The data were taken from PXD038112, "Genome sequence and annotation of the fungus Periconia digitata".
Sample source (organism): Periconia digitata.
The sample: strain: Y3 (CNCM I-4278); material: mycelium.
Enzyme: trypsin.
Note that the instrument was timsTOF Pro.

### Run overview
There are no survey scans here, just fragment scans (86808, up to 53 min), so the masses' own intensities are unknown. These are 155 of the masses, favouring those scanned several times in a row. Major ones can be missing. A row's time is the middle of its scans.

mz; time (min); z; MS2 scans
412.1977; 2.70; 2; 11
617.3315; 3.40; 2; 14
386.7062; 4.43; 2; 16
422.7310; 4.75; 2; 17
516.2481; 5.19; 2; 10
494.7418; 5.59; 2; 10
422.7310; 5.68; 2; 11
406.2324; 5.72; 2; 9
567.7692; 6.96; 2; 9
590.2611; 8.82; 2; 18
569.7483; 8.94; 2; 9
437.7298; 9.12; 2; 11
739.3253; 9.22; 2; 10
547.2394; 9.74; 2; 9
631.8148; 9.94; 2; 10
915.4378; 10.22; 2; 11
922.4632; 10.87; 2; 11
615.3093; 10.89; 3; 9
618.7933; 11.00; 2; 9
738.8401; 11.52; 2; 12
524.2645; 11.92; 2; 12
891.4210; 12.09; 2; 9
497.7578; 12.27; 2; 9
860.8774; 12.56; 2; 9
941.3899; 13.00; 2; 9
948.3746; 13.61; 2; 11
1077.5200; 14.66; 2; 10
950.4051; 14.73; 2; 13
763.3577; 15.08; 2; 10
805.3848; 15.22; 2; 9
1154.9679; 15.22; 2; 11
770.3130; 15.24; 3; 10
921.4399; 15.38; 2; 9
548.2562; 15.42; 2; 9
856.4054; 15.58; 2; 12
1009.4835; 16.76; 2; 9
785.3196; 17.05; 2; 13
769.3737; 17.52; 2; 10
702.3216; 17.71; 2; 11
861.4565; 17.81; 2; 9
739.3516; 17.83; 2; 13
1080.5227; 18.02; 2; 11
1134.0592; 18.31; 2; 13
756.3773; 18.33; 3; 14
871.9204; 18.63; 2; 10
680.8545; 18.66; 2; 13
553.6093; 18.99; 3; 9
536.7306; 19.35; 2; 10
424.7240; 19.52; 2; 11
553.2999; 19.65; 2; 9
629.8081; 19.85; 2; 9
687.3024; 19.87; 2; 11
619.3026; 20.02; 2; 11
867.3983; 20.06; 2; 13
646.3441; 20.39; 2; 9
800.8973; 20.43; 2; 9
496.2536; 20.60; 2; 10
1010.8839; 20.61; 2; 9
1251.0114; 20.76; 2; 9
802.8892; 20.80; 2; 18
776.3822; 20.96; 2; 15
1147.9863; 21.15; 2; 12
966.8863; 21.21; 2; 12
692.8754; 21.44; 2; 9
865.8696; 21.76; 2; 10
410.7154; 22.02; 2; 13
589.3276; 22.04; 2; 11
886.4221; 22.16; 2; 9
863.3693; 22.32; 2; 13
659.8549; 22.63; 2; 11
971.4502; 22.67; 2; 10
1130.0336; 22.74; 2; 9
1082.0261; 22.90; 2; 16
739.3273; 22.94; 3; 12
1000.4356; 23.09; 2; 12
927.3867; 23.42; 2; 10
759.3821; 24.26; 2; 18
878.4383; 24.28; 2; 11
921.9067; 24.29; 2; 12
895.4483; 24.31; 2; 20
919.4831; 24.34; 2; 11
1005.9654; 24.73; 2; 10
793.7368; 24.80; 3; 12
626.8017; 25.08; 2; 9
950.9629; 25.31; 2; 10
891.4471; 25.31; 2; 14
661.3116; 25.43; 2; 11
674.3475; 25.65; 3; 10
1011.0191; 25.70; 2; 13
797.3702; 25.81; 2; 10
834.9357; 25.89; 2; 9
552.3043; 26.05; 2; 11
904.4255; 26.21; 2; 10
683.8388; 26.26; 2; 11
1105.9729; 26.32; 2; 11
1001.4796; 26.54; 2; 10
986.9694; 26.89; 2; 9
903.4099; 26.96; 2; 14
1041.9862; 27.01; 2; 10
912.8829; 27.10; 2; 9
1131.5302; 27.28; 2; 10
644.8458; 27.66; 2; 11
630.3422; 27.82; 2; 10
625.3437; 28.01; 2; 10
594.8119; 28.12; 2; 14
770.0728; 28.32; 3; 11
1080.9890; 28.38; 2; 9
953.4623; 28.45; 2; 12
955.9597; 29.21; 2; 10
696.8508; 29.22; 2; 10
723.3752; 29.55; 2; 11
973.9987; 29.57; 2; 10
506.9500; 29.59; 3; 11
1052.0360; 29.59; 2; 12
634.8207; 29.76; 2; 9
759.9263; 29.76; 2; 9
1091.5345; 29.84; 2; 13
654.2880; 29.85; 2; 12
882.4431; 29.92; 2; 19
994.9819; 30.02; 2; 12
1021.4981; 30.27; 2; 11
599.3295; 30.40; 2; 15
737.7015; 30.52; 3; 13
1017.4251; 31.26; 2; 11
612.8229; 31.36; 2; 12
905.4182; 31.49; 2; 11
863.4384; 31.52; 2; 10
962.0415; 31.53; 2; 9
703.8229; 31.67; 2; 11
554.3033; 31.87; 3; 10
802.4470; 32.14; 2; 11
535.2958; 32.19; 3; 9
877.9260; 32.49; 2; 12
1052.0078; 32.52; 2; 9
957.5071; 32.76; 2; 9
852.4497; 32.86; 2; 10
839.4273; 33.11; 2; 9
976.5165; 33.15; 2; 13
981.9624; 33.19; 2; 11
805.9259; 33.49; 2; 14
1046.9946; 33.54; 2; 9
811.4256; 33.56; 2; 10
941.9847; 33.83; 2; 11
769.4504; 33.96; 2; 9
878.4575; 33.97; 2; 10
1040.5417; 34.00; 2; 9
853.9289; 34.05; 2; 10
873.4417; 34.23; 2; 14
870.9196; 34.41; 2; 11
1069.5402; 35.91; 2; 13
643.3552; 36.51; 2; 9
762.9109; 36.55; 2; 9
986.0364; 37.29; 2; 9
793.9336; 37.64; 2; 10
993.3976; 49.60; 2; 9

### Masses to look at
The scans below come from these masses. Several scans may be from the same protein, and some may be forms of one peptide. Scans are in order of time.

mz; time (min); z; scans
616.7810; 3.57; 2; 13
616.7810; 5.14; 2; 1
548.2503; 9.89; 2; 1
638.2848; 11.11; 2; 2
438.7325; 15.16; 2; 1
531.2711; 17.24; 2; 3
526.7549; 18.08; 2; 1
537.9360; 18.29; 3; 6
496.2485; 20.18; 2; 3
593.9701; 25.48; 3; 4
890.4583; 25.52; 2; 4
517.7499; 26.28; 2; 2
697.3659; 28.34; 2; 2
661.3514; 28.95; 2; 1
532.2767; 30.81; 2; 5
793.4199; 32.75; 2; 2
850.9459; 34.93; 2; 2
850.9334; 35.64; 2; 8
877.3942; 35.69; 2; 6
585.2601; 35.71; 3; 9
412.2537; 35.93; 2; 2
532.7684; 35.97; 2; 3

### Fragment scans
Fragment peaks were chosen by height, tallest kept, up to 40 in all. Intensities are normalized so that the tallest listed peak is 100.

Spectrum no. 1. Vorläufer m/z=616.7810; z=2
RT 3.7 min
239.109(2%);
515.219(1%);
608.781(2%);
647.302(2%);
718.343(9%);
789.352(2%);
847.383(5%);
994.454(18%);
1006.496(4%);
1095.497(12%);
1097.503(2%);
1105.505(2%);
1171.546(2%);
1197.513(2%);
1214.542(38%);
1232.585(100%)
Top candidate: HTFEASNAAER, 99%
Source protein: PH domain-containing protein (PDIGIT_LOCUS1095, A0A9W4U303)
Ions assigned: 239.109 [b2], 515.219 [b4], 647.302 [y6], 718.343 [y7], 847.383 [y8], 994.454 [y9], 1095.497 [y10]

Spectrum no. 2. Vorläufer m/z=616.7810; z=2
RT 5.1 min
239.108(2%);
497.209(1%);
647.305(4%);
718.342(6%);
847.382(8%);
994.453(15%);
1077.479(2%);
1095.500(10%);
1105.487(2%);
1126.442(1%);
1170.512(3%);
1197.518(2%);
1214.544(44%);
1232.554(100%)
The same precursor as scan 1. Recurring here: scan 1's b2, y6, y7, y8, y9 and y10.
Top candidate: HTFEASNAAER, 99%
Source protein: PH domain-containing protein (PDIGIT_LOCUS1095, A0A9W4U303)
Ions assigned: 239.108 [b2], 497.209 [b4-H2O], 647.305 [y6], 718.342 [y7], 847.382 [y8], 994.453 [y9], 1077.479 [y10-H2O], 1095.500 [y10], 1232.554 [p]

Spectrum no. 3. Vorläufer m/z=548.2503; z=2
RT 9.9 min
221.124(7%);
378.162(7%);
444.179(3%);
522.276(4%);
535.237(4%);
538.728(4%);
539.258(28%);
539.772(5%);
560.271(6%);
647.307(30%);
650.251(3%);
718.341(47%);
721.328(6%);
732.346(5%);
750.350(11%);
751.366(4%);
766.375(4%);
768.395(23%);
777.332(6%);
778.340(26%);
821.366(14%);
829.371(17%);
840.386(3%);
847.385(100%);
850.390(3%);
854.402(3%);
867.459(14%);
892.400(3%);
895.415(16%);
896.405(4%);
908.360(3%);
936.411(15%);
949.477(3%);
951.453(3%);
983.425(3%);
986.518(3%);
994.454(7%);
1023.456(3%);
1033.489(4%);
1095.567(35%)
Relative to scan 1, the neutral mass is about 137.06 Da lighter. Recurring here: that scan's y6, y7, y8 and y9. Moved by the same mass: scan 1's b4 to 378.162 (b3 here).
Top candidate: TFEASNAAER, 99%
Source protein: PH domain-containing protein (PDIGIT_LOCUS1095, A0A9W4U303)
Ions assigned: 221.124 [a2], 378.162 [b3], 539.258 [p-H2O^2], 560.271 [y5], 647.307 [y6], 718.341 [y7], 829.371 [y8-H2O], 847.385 [y8], 994.454 [y9]

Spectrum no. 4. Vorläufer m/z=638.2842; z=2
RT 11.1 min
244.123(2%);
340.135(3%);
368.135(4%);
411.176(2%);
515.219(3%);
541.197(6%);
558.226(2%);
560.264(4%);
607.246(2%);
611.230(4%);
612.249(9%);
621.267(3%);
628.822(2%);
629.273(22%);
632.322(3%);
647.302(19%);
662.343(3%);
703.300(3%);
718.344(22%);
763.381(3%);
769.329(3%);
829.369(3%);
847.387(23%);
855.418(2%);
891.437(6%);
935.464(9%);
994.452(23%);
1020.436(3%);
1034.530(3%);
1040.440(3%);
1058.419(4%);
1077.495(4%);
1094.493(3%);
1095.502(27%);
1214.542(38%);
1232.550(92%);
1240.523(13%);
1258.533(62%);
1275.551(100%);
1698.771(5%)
Relative to scan 1, this peptide measures about 43.01 Da heavier. Shared peaks include that scan's y6, y7, y8, y9 and y10. Moved by the same mass: that scan's b4 to 558.226.
Top candidate: (+43.01)-HTFEASNAAER, 85%
Source protein: PH domain-containing protein (PDIGIT_LOCUS1095, A0A9W4U303)
Ions assigned: 411.176 [b3-H2O], 558.226 [b4], 647.302 [y6], 718.344 [y7], 829.369 [y8-H2O], 847.387 [y8], 994.452 [y9], 1077.495 [y10-H2O], 1095.502 [y10]

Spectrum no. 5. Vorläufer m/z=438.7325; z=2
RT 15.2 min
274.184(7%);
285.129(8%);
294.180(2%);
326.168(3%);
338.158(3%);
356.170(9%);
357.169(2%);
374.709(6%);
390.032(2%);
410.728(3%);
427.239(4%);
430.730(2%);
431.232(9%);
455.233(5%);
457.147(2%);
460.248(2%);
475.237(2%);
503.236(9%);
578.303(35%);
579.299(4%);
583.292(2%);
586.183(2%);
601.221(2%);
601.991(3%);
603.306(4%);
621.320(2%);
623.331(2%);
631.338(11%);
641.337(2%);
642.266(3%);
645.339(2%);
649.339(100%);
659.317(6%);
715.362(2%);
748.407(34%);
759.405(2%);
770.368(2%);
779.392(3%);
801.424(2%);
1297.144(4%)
Top candidate: GAVAFHFK, 99%
Source protein: PH domain-containing protein (PDIGIT_LOCUS1095, A0A9W4U303)
Ions assigned: 294.180 [y2], 356.170 [int. AFH], 374.709 [y6^2], 431.232 [y3], 455.233 [int. VAFH], 503.236 [int. AFHF], 578.303 [y4], 583.292 [b6], 649.339 [y5], 748.407 [y6]

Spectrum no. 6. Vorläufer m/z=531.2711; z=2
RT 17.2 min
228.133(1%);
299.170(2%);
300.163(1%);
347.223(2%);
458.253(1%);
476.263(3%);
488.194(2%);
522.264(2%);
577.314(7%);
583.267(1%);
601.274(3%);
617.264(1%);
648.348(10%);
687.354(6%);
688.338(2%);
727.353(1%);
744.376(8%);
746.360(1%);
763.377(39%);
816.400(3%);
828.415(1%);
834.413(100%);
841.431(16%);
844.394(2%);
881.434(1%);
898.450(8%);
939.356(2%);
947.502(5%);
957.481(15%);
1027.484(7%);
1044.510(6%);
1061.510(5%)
Top candidate: NLADATELSK, 99%
Source protein: PH domain-containing protein (PDIGIT_LOCUS1095, A0A9W4U303)
Ions assigned: 228.133 [b2], 299.170 [b3], 347.223 [y3], 458.253 [y4-H2O], 476.263 [y4], 522.264 [p-H2O^2], 577.314 [y5], 648.348 [y6], 746.360 [y7-NH3], 763.377 [y7], 816.400 [y8-H2O], 828.415 [b8], 834.413 [y8], 947.502 [y9]

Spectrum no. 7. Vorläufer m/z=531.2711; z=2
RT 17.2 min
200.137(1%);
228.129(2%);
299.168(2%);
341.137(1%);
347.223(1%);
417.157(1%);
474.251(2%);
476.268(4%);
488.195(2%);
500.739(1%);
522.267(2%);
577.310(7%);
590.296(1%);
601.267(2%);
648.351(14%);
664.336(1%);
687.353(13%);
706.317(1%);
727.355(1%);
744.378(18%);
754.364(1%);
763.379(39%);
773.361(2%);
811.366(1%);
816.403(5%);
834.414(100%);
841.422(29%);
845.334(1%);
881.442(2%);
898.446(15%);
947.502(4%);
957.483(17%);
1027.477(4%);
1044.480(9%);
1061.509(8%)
The same precursor as scan 6 and at about the same time. The peaks in common include scan 6's b3, y3, y4, y5, y6, y7, y8 and y9.
Top candidate: NLADATELSK, 99%
Source protein: PH domain-containing protein (PDIGIT_LOCUS1095, A0A9W4U303)
Ions assigned: 200.137 [a2], 228.129 [b2], 299.168 [b3], 347.223 [y3], 417.157 [int. DATE], 474.251 [y9^2], 476.268 [y4], 522.267 [p-H2O^2], 577.310 [y5], 648.351 [y6], 763.379 [y7], 811.366 [b8-NH3], 816.403 [y8-H2O], 834.414 [y8], 947.502 [y9]

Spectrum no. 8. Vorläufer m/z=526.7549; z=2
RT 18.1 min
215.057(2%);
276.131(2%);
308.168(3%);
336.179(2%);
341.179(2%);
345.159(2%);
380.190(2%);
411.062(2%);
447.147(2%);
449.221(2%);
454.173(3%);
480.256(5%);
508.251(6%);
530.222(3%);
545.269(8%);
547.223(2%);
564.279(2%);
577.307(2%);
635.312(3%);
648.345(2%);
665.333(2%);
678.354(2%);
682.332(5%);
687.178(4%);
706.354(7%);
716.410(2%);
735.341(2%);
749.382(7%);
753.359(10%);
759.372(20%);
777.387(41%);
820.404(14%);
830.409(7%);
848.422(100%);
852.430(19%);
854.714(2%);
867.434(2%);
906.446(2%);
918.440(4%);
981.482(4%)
Top candidate: AEVAHPTAAW, 99%
Source protein: PH domain-containing protein (PDIGIT_LOCUS1095, A0A9W4U303)
Ions assigned: 276.131 [y2], 308.168 [int. VAH], 341.179 [int. PTAA], 380.190 [b8-H2O^2], 480.256 [a5], 508.251 [b5], 545.269 [y5], 678.354 [a7], 682.332 [y6], 706.354 [b7], 753.359 [y7], 759.372 [b8-H2O], 777.387 [b8], 830.409 [b9-H2O], 848.422 [b9], 852.430 [y8], 981.482 [y9]

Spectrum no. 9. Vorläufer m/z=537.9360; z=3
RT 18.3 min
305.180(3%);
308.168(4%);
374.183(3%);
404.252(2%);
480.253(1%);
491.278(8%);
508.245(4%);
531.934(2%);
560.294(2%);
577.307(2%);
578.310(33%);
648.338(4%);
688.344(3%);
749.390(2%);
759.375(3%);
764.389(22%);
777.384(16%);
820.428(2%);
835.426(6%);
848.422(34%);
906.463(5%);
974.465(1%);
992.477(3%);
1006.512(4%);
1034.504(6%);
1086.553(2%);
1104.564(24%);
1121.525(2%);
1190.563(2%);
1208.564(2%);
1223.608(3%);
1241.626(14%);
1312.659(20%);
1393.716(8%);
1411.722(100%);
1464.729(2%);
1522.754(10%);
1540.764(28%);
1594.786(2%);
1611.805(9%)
Compared with scan 8, the neutral mass is about 559.29 Da heavier. Shared peaks include that scan's b5, b8 and b9. Moved by the same mass: that scan's y2 to 835.426 (y8 here), y5 to 1104.564 (y11 here), y6 to 1241.626 (y12 here), y7 to 1312.659 (y13 here), y8 to 1411.722 (y14 here).
Top candidate: AEVAHPTAAWSSVTGK, 99%
Source protein: PH domain-containing protein (PDIGIT_LOCUS1095, A0A9W4U303)
Ions assigned: 305.180 [y3], 308.168 [int. VAH], 374.183 [y7-NH3^2], 404.252 [y4], 480.253 [a5], 491.278 [y5], 508.245 [b5], 531.934 [p-H2O^3], 560.294 [y6-H2O], 578.310 [y6], 688.344 [b7-H2O], 749.390 [a8], 759.375 [b8-H2O], 764.389 [y7], 777.384 [b8], 820.428 [a9], 835.426 [y8], 848.422 [b9], 906.463 [y9], 1034.504 [b10], 1086.553 [y11-H2O], 1104.564 [y11], 1121.525 [b11], 1190.563 [b12-H2O], 1208.564 [b12], 1223.608 [y12-H2O], 1241.626 [y12], 1312.659 [y13], 1393.716 [y14-H2O], 1411.722 [y14], 1522.754 [y15-H2O], 1540.764 [y15], 1611.805 [p]

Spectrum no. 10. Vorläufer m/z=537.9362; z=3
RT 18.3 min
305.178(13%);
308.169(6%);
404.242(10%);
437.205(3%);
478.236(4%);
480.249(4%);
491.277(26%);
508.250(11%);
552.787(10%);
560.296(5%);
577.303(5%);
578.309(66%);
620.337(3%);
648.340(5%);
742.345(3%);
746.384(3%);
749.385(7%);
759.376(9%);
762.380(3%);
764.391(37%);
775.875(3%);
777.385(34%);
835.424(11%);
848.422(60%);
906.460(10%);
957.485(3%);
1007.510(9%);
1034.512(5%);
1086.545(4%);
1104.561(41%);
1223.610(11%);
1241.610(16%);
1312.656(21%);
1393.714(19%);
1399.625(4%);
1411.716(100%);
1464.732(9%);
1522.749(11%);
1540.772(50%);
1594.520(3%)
The same precursor as scan 9 and at about the same time. Shared peaks include scan 9's y7, y8, y9, y11, y12, y13, y14 and y15.
Top candidate: AEVAHPTAAWSSVTGK, 99%
Source protein: PH domain-containing protein (PDIGIT_LOCUS1095, A0A9W4U303)
Ions assigned: 305.178 [y3], 308.169 [int. VAH], 404.242 [y4], 491.277 [y5], 508.250 [b5], 552.787 [y11^2], 560.296 [y6-H2O], 578.309 [y6], 746.384 [y7-H2O], 749.385 [a8], 759.376 [b8-H2O], 762.380 [y15-NH3^2], 764.391 [y7], 777.385 [b8], 835.424 [y8], 848.422 [b9], 906.460 [y9], 1007.510 [y10], 1034.512 [b10], 1086.545 [y11-H2O], 1104.561 [y11], 1223.610 [y12-H2O], 1241.610 [y12], 1312.656 [y13], 1393.714 [y14-H2O], 1411.716 [y14], 1522.749 [y15-H2O], 1540.772 [y15]

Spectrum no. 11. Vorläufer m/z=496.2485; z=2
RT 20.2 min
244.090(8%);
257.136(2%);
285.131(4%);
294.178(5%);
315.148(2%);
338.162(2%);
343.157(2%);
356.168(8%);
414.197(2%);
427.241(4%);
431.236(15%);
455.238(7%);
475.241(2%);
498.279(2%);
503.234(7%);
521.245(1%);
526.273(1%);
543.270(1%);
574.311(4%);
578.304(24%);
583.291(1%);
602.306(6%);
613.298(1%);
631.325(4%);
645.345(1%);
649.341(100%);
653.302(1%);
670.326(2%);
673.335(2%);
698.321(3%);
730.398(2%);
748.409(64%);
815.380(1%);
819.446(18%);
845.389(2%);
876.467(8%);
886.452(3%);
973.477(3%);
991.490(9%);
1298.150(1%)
Against scan 5, the neutral mass is about 115.03 Da heavier. The peaks in common include that scan's y2, y3, y4, y5 and y6. Moved by the same mass: scan 5's b6 to 698.321 (b7 here).
Top candidate: DGAVAFHFK, 99%
Source protein: PH domain-containing protein (PDIGIT_LOCUS1095, A0A9W4U303)
Ions assigned: 244.090 [b3], 257.136 [int. FH-CO], 285.131 [int. FH], 294.178 [y2], 343.157 [b4], 356.168 [int. AFH], 414.197 [b5], 431.236 [y3], 455.238 [int. VAFH], 503.234 [int. AFHF], 578.304 [y4], 649.341 [y5], 670.326 [a7], 698.321 [b7], 748.409 [y6], 819.446 [y7], 845.389 [b8], 876.467 [y8], 991.490 [p]

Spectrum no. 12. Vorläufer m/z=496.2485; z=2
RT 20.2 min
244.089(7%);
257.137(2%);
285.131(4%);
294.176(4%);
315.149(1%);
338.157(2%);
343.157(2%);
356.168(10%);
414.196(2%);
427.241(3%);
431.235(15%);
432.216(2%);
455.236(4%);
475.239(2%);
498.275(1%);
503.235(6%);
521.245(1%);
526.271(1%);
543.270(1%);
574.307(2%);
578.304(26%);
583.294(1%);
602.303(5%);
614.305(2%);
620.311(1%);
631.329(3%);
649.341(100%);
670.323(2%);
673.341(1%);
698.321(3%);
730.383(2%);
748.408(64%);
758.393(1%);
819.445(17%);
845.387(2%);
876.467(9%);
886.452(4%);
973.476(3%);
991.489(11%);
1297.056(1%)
The same precursor as scan 11 and at about the same time. Shared peaks include that scan's b8, y2, y3, y4, y5, y6, y7 and y8.
Top candidate: DGAVAFHFK, 99%
Source protein: PH domain-containing protein (PDIGIT_LOCUS1095, A0A9W4U303)
Ions assigned: 244.089 [b3], 257.137 [int. FH-CO], 285.131 [int. FH], 294.176 [y2], 343.157 [b4], 356.168 [int. AFH], 414.196 [b5], 431.235 [y3], 455.236 [int. VAFH], 503.235 [int. AFHF], 578.304 [y4], 649.341 [y5], 670.323 [a7], 698.321 [b7], 748.408 [y6], 819.445 [y7], 845.387 [b8], 876.467 [y8], 991.489 [p]

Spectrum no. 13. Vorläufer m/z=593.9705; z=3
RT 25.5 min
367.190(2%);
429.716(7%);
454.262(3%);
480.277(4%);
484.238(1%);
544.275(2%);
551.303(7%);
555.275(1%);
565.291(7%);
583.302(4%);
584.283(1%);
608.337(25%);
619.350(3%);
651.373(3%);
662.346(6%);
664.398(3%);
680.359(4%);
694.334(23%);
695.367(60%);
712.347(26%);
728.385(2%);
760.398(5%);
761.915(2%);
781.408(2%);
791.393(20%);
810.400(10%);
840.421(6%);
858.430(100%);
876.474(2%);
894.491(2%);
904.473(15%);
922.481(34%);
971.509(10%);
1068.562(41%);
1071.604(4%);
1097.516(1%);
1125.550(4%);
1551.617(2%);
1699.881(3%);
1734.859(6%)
Top candidate: EEKPVEPIYSGALGYK, 99%
Source protein: PH domain-containing protein (PDIGIT_LOCUS1095, A0A9W4U303)
Ions assigned: 367.190 [y3], 429.716 [y8^2], 454.262 [int. EKPV], 480.277 [y4], 484.238 [b4], 565.291 [b5-H2O], 583.302 [b5], 608.337 [y6], 694.334 [b6-H2O], 695.367 [y7], 712.347 [b6], 791.393 [b7-H2O], 840.421 [y8-H2O], 858.430 [y8], 894.491 [a8], 904.473 [b8-H2O], 922.481 [b8], 971.509 [y9], 1068.562 [y10]

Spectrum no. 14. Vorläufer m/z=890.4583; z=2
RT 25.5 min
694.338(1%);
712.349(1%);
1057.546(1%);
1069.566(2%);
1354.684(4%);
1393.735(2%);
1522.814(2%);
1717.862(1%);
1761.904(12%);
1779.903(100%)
Top candidate: EEKPVEPIYSGALGYK, 60%
Source protein: PH domain-containing protein (PDIGIT_LOCUS1095, A0A9W4U303), if the peptide is right
Ions assigned: 694.338 [b6-H2O], 712.349 [b6], 1393.735 [y13]

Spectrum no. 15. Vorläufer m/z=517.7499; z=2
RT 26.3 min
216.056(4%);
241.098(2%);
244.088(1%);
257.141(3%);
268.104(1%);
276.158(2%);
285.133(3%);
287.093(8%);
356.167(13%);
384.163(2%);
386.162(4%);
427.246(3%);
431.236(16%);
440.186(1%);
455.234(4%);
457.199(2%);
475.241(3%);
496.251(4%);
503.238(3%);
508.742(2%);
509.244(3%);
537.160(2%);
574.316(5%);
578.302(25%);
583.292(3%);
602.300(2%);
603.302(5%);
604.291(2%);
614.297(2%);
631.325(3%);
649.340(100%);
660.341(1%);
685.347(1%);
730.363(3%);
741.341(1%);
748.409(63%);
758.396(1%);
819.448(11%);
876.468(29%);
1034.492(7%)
Compared with scan 11, the neutral mass is about 43.00 Da heavier. Shared peaks include that scan's y3, y4, y5, y6, y7 and y8. Shifted by that mass: that scan's b3 to 287.093, b4 to 386.162, b5 to 457.199.
Top candidate: (+43.01)-DGAVAFHFK, 85%
Source protein: PH domain-containing protein (PDIGIT_LOCUS1095, A0A9W4U303)
Ions assigned: 216.056 [b2], 285.133 [int. FH], 287.093 [b3], 356.167 [int. AFH], 386.162 [b4], 431.236 [y3], 455.234 [int. VAFH], 457.199 [b5], 503.238 [int. AFHF], 508.742 [p-H2O^2], 509.244 [p-NH3^2], 578.302 [y4], 649.340 [y5], 748.409 [y6], 819.448 [y7], 876.468 [y8], 1034.492 [p]

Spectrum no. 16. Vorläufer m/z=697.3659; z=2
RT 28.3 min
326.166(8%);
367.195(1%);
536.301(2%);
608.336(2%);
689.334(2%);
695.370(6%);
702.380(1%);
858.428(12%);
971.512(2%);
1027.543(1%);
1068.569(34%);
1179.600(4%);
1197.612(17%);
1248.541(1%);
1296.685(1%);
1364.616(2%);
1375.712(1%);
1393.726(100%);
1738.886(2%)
Compared with scan 13, the neutral mass is about 386.17 Da lighter. Shared peaks include scan 13's y3, y6, y7, y8, y9 and y10. Moved by the same mass: that scan's b6 to 326.166 (b3 here), b8 to 536.301 (b5 here).
Top candidate: PVEPIYSGALGYK, 99%
Source protein: PH domain-containing protein (PDIGIT_LOCUS1095, A0A9W4U303)
Ions assigned: 326.166 [b3], 367.195 [y3], 536.301 [b5], 608.336 [y6], 695.370 [y7], 858.428 [y8], 971.512 [y9], 1027.543 [b10], 1068.569 [y10], 1179.600 [y11-H2O], 1197.612 [y11], 1296.685 [y12], 1393.726 [p]

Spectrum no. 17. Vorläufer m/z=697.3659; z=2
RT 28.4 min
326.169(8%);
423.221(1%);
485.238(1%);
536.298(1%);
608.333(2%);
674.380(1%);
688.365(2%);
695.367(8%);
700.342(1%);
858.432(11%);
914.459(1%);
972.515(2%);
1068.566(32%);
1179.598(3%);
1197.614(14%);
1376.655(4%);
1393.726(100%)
Same precursor as scan 16 and at about the same time. Shared peaks include scan 16's b3, b5, y6, y7, y8, y10 and y11.
Top candidate: PVEPIYSGALGYK, 99%
Source protein: PH domain-containing protein (PDIGIT_LOCUS1095, A0A9W4U303)
Ions assigned: 326.169 [b3], 423.221 [b4], 536.298 [b5], 608.333 [y6], 688.365 [p-H2O^2], 695.367 [y7], 858.432 [y8], 914.459 [b9], 1068.566 [y10], 1179.598 [y11-H2O], 1197.614 [y11], 1393.726 [p]

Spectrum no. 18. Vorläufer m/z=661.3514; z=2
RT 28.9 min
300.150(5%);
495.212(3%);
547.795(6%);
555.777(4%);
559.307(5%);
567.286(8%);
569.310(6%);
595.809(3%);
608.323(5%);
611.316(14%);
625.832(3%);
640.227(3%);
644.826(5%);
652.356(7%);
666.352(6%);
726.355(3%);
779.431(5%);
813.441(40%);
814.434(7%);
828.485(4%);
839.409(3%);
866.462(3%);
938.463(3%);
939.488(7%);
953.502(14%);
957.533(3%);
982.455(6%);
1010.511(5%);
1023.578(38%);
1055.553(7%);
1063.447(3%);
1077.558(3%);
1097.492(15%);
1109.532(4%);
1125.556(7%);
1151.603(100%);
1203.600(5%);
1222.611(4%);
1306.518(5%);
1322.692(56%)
Top candidate: AVPTSSLSQYLR, 99%
Source protein: PH domain-containing protein (PDIGIT_LOCUS1095, A0A9W4U303)
Ions assigned: 567.286 [y10-H2O^2], 625.832 [y11^2], 652.356 [p-H2O^2], 666.352 [y5], 779.431 [y6], 866.462 [y7], 953.502 [y8], 1151.603 [y10]

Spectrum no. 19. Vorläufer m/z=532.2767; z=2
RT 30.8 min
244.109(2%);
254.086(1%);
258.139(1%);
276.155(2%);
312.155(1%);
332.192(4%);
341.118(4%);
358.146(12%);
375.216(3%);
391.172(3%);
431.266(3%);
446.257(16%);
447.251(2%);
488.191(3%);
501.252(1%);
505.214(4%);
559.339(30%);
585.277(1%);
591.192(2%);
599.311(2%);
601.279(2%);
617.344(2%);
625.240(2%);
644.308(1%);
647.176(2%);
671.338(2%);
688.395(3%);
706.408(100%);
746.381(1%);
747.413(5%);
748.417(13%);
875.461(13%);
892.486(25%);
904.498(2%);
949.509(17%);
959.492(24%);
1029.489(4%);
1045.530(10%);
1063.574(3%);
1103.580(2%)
Top candidate: NGWFIAVEK, 99%
Source protein: PH domain-containing protein (PDIGIT_LOCUS1095, A0A9W4U303)
Ions assigned: 258.139 [y2-H2O], 276.155 [y2], 332.192 [int. FIA], 341.118 [b3-NH3], 358.146 [b3], 375.216 [y3], 391.172 [int. GWF], 446.257 [y4], 488.191 [b4-NH3], 505.214 [b4], 559.339 [y5], 601.279 [b5-NH3], 688.395 [y6-H2O], 706.408 [y6], 875.461 [y7-NH3], 892.486 [y7], 949.509 [y8]

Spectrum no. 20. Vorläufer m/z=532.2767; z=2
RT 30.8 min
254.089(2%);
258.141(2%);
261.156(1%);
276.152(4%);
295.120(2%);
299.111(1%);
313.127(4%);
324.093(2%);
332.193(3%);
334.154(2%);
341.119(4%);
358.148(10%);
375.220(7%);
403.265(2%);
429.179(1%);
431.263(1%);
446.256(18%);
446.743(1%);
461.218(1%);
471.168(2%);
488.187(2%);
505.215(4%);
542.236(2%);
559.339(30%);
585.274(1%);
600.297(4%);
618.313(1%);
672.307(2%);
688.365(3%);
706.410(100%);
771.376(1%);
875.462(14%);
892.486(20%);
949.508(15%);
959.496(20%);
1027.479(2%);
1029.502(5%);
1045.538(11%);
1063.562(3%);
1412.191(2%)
The same precursor as scan 19 and at about the same time. The peaks in common include scan 19's b4, y2, y3, y4, y5, y6, y7 and y8.
Top candidate: NGWFIAVEK, 99%
Source protein: PH domain-containing protein (PDIGIT_LOCUS1095, A0A9W4U303)
Ions assigned: 258.141 [y2-H2O], 261.156 [int. FI], 276.152 [y2], 332.193 [int. FIA], 334.154 [int. WF], 341.119 [b3-NH3], 358.148 [b3], 375.220 [y3], 431.263 [int. FIAV], 446.256 [y4], 446.743 [y7^2], 488.187 [b4-NH3], 505.215 [b4], 559.339 [y5], 600.297 [b5-H2O], 672.307 [b6-NH3], 706.410 [y6], 771.376 [b7-NH3], 875.462 [y7-NH3], 892.486 [y7], 949.508 [y8]

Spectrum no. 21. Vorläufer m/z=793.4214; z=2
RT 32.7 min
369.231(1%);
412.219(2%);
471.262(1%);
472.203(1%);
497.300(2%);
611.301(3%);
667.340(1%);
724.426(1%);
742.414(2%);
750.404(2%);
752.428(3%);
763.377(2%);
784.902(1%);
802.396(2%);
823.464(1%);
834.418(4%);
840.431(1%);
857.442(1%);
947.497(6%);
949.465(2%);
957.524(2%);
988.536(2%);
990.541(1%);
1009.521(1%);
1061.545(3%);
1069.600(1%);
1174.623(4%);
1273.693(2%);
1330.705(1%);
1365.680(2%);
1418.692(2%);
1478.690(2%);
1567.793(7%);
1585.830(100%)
Relative to scan 6, the neutral mass is about 524.30 Da heavier. Shared peaks include scan 6's y7, y8 and y9. Moved by the same mass: that scan's b2 to 752.428 (b8 here), b3 to 823.464 (b9 here).
Top candidate: SPAGVLNLADATELSK, 99%
Source protein: PH domain-containing protein (PDIGIT_LOCUS1095, A0A9W4U303)
Ions assigned: 412.219 [b5], 724.426 [a8], 752.428 [b8], 763.377 [y7], 784.902 [p-NH3^2], 823.464 [b9], 834.418 [y8], 947.497 [y9], 1009.521 [b11], 1061.545 [y10], 1174.623 [y11], 1273.693 [y12], 1330.705 [y13], 1585.830 [p]

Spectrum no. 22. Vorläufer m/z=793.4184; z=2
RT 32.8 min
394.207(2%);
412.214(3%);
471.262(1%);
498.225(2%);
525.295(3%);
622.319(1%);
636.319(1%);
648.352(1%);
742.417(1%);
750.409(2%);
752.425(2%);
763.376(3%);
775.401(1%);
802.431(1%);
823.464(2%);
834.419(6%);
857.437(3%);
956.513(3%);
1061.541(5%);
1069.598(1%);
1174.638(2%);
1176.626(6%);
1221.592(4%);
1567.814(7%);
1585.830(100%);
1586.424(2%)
Same precursor as scan 21 and at about the same time. Recurring here: scan 21's b5, b8, b9, y7, y8, y10 and y11.
Top candidate: SPAGVLNLADATELSK, 90%
Source protein: PH domain-containing protein (PDIGIT_LOCUS1095, A0A9W4U303)
Ions assigned: 394.207 [b5-H2O], 412.214 [b5], 525.295 [b6], 622.319 [b7-NH3], 648.352 [y6], 752.425 [b8], 763.376 [y7], 823.464 [b9], 834.419 [y8], 1061.541 [y10], 1174.638 [y11], 1221.592 [b13-H2O], 1585.830 [p]

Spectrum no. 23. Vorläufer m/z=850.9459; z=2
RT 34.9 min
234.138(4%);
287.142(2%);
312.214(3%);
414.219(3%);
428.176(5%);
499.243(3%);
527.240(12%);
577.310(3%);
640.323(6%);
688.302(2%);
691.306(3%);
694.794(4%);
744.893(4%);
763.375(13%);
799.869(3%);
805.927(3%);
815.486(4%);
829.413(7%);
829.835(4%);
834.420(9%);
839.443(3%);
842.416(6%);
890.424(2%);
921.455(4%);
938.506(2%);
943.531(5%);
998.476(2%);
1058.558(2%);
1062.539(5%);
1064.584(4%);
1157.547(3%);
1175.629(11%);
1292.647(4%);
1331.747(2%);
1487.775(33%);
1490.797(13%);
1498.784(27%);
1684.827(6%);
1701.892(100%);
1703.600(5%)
Against scan 21, the neutral mass is about 115.05 Da heavier. The peaks in common include that scan's y7 and y8. Shifted by that mass: that scan's b9 to 938.506 (b10 here).
Top candidate: DSPAGVLNLADATELSK, 90%
Source protein: PH domain-containing protein (PDIGIT_LOCUS1095, A0A9W4U303)
Ions assigned: 234.138 [y2], 428.176 [b5], 499.243 [a6], 527.240 [b6], 577.310 [y5], 640.323 [b7], 763.375 [y7], 834.420 [y8], 842.416 [p-NH3^2], 921.455 [b10-NH3], 938.506 [b10], 1498.784 [y15]

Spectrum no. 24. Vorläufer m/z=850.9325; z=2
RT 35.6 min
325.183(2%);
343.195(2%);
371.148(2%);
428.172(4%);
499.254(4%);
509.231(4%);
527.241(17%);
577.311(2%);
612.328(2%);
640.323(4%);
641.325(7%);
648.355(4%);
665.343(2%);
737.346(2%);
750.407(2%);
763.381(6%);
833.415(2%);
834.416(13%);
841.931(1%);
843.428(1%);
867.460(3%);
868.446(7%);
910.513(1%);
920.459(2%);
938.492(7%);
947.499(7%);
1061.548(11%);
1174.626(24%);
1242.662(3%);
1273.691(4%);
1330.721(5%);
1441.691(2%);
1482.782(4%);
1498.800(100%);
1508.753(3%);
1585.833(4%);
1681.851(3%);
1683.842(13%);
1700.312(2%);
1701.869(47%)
Same precursor as scan 23. Recurring here: that scan's b5, b6, b7, b10, y5, y7, y8 and y15.
Top candidate: DSPAGVLNLADATELSK, 99%
Source protein: PH domain-containing protein (PDIGIT_LOCUS1095, A0A9W4U303)
Ions assigned: 325.183 [int. PAGV], 371.148 [b4], 428.172 [b5], 509.231 [b6-H2O], 527.241 [b6], 577.311 [y5], 612.328 [a7], 640.323 [b7], 648.355 [y6], 737.346 [b8-NH3], 763.381 [y7], 834.416 [y8], 841.931 [p-H2O^2], 867.460 [b9], 938.492 [b10], 947.499 [y9], 1061.548 [y10], 1174.626 [y11], 1273.691 [y12], 1330.721 [y13], 1498.800 [y15], 1585.833 [y16]

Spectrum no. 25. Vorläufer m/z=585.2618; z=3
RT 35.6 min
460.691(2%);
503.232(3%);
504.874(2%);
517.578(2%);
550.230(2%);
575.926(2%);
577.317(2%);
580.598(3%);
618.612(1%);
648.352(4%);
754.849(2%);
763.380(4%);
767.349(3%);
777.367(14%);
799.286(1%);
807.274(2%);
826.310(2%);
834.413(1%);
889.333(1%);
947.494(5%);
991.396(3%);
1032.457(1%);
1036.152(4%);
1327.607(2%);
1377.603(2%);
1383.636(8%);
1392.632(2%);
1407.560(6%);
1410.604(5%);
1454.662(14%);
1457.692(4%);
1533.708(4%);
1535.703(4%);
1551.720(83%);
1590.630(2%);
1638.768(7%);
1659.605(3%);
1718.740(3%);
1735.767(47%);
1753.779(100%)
Top candidate: unidentified

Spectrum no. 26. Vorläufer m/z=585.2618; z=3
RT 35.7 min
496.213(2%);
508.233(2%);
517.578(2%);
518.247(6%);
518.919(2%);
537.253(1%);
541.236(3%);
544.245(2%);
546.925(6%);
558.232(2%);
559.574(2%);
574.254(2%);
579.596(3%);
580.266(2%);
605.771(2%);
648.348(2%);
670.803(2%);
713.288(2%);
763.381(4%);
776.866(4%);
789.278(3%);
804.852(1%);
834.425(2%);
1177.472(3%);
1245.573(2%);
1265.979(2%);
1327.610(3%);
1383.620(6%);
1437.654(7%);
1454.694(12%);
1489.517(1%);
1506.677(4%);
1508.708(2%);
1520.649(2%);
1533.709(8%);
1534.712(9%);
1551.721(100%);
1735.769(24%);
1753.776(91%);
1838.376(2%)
Top candidate: no peptide assigned

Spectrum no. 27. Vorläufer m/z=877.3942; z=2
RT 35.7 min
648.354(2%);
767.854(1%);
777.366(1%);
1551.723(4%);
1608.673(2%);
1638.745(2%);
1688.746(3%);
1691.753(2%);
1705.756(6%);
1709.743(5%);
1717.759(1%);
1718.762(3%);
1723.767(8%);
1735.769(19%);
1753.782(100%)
Top candidate: DSPAGVLNLADATELSK, carrying an iron(III) ion in place of three protons (+52.911 Da) at an undetermined site, 40%
Source protein: PH domain-containing protein (PDIGIT_LOCUS1095, A0A9W4U303), if the peptide is right
Ions assigned: 648.354 [y6], 767.854 [y15-NH3^2], 1551.723 [y15], 1638.745 [y16], 1753.782 [p]

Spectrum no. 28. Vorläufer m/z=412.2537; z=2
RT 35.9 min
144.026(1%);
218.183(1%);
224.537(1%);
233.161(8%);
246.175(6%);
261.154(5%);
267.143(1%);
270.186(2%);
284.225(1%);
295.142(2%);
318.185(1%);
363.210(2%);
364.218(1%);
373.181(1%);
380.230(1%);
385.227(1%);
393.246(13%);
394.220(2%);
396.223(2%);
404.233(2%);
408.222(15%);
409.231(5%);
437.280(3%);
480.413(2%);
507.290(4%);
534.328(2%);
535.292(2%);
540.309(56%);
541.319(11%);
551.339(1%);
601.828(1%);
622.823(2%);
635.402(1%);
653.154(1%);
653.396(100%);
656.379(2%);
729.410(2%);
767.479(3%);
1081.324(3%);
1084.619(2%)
Top candidate: GLLFFVK, 65%
Source protein: PH domain-containing protein (PDIGIT_LOCUS1095, A0A9W4U303), if the peptide is right
Ions assigned: 295.142 [int. FF], 393.246 [y3], 540.309 [y4], 653.396 [y5]

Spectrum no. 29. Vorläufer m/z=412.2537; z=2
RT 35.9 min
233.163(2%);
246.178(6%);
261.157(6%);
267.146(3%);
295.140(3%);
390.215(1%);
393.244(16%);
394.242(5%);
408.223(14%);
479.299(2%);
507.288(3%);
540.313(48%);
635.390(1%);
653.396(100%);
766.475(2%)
Top candidate: GLLFFVK, 99%
Source protein: PH domain-containing protein (PDIGIT_LOCUS1095, A0A9W4U303)
Ions assigned: 233.163 [int. LF-CO], 246.178 [y2], 261.157 [int. LF], 267.146 [int. FF-CO], 295.140 [int. FF], 393.244 [y3], 408.223 [int. LFF], 507.288 [int. LFFV], 540.313 [y4], 653.396 [y5], 766.475 [y6]

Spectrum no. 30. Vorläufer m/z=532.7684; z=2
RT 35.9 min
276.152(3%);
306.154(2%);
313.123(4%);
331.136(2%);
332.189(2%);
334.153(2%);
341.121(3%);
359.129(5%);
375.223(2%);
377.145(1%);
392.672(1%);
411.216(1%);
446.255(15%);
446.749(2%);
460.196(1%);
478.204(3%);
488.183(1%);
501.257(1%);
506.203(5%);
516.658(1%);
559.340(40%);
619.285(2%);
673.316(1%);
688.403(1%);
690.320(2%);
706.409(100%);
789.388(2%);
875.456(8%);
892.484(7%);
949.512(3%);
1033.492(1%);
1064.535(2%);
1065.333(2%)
Relative to scan 19, this peptide measures about 0.98 Da heavier. Recurring here: that scan's y2, y3, y4, y5, y6, y7 and y8. Moved by the same mass: that scan's b3 to 359.129, b4 to 506.203.
Top candidate: N(+0.98)GWFIAVEK, 99%
Source protein: PH domain-containing protein (PDIGIT_LOCUS1095, A0A9W4U303)
Ions assigned: 276.152 [y2], 331.136 [a3], 334.153 [int. WF], 341.121 [b3-H2O], 359.129 [b3], 375.223 [y3], 446.255 [y4], 446.749 [y7^2], 478.204 [a4], 488.183 [b4-H2O], 506.203 [b4], 559.340 [y5], 619.285 [b5], 688.403 [y6-H2O], 690.320 [b6], 706.409 [y6], 789.388 [b7], 875.456 [y7-NH3], 892.484 [y7], 949.512 [y8], 1064.535 [p]

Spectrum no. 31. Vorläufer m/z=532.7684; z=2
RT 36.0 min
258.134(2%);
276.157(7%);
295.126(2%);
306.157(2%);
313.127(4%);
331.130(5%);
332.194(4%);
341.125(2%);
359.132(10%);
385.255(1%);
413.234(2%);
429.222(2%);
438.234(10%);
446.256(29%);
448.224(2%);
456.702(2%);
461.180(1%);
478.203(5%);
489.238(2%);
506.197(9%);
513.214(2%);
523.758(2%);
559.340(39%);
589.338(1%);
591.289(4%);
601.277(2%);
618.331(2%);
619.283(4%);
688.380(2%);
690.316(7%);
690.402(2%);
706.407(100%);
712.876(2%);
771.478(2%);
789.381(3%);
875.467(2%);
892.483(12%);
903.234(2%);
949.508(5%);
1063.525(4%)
Same precursor as scan 30 and at about the same time. The peaks in common include scan 30's b6, b7, y2, y4, y5, y6, y7 and y8.
Top candidate: N(+0.98)GWFIAVEK, 99%
Source protein: PH domain-containing protein (PDIGIT_LOCUS1095, A0A9W4U303)
Ions assigned: 276.157 [y2], 332.194 [int. FIA], 341.125 [b3-H2O], 359.132 [b3], 413.234 [int. IAVE], 438.234 [y7-NH3^2], 446.256 [y4], 478.203 [a4], 506.197 [b4], 523.758 [p-H2O^2], 559.340 [y5], 591.289 [a5], 601.277 [b5-H2O], 619.283 [b5], 690.316 [b6], 706.407 [y6], 789.381 [b7], 875.467 [y7-NH3], 892.483 [y7], 949.508 [y8]

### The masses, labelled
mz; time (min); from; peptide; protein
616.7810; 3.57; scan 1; HTFEASNAAER; PH domain-containing protein (A0A9W4U303)
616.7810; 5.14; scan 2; HTFEASNAAER; PH domain-containing protein (A0A9W4U303)
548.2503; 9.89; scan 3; TFEASNAAER; PH domain-containing protein (A0A9W4U303)
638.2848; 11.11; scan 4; (+43.01)-HTFEASNAAER; PH domain-containing protein (A0A9W4U303)
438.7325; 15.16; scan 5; GAVAFHFK; PH domain-containing protein (A0A9W4U303)
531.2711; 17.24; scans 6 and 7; NLADATELSK; PH domain-containing protein (A0A9W4U303)
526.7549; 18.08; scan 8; AEVAHPTAAW; PH domain-containing protein (A0A9W4U303)
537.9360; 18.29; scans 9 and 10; AEVAHPTAAWSSVTGK; PH domain-containing protein (A0A9W4U303)
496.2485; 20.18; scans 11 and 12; DGAVAFHFK; PH domain-containing protein (A0A9W4U303)
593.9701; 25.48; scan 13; EEKPVEPIYSGALGYK; PH domain-containing protein (A0A9W4U303)
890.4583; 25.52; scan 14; EEKPVEPIYSGALGYK (uncertain); PH domain-containing protein (A0A9W4U303), if the peptide is right
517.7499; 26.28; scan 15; (+43.01)-DGAVAFHFK; PH domain-containing protein (A0A9W4U303)
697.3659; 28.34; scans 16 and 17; PVEPIYSGALGYK; PH domain-containing protein (A0A9W4U303)
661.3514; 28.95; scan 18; AVPTSSLSQYLR; PH domain-containing protein (A0A9W4U303)
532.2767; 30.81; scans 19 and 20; NGWFIAVEK; PH domain-containing protein (A0A9W4U303)
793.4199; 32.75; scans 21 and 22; SPAGVLNLADATELSK; PH domain-containing protein (A0A9W4U303)
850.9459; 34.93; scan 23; DSPAGVLNLADATELSK; PH domain-containing protein (A0A9W4U303)
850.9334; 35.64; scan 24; DSPAGVLNLADATELSK; PH domain-containing protein (A0A9W4U303)
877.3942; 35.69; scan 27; DSPAGVLNLADATELSK, carrying an iron(III) ion in place of three protons (+52.911 Da) at an undetermined site (only a guess); PH domain-containing protein (A0A9W4U303), if the peptide is right
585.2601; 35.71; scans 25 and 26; unlabelled; -
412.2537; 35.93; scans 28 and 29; GLLFFVK; PH domain-containing protein (A0A9W4U303)
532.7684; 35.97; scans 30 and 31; N(+0.98)GWFIAVEK; PH domain-containing protein (A0A9W4U303)

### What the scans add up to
- Scans 1, 2, 3, 4, 5, 6, 7, 8, 9, 10, 11, 12, 13, 15, 16, 17, 18, 19, 20, 21, 22, 23, 24, 29, 30 and 31: 14 peptides of PH domain-containing protein (PDIGIT_LOCUS1095, A0A9W4U303). These scans cover residues 70-85, 107-118, 122-144, 150-175 and 181-200 of its 684 residues. Scans 14, 27 and 28 may belong here too.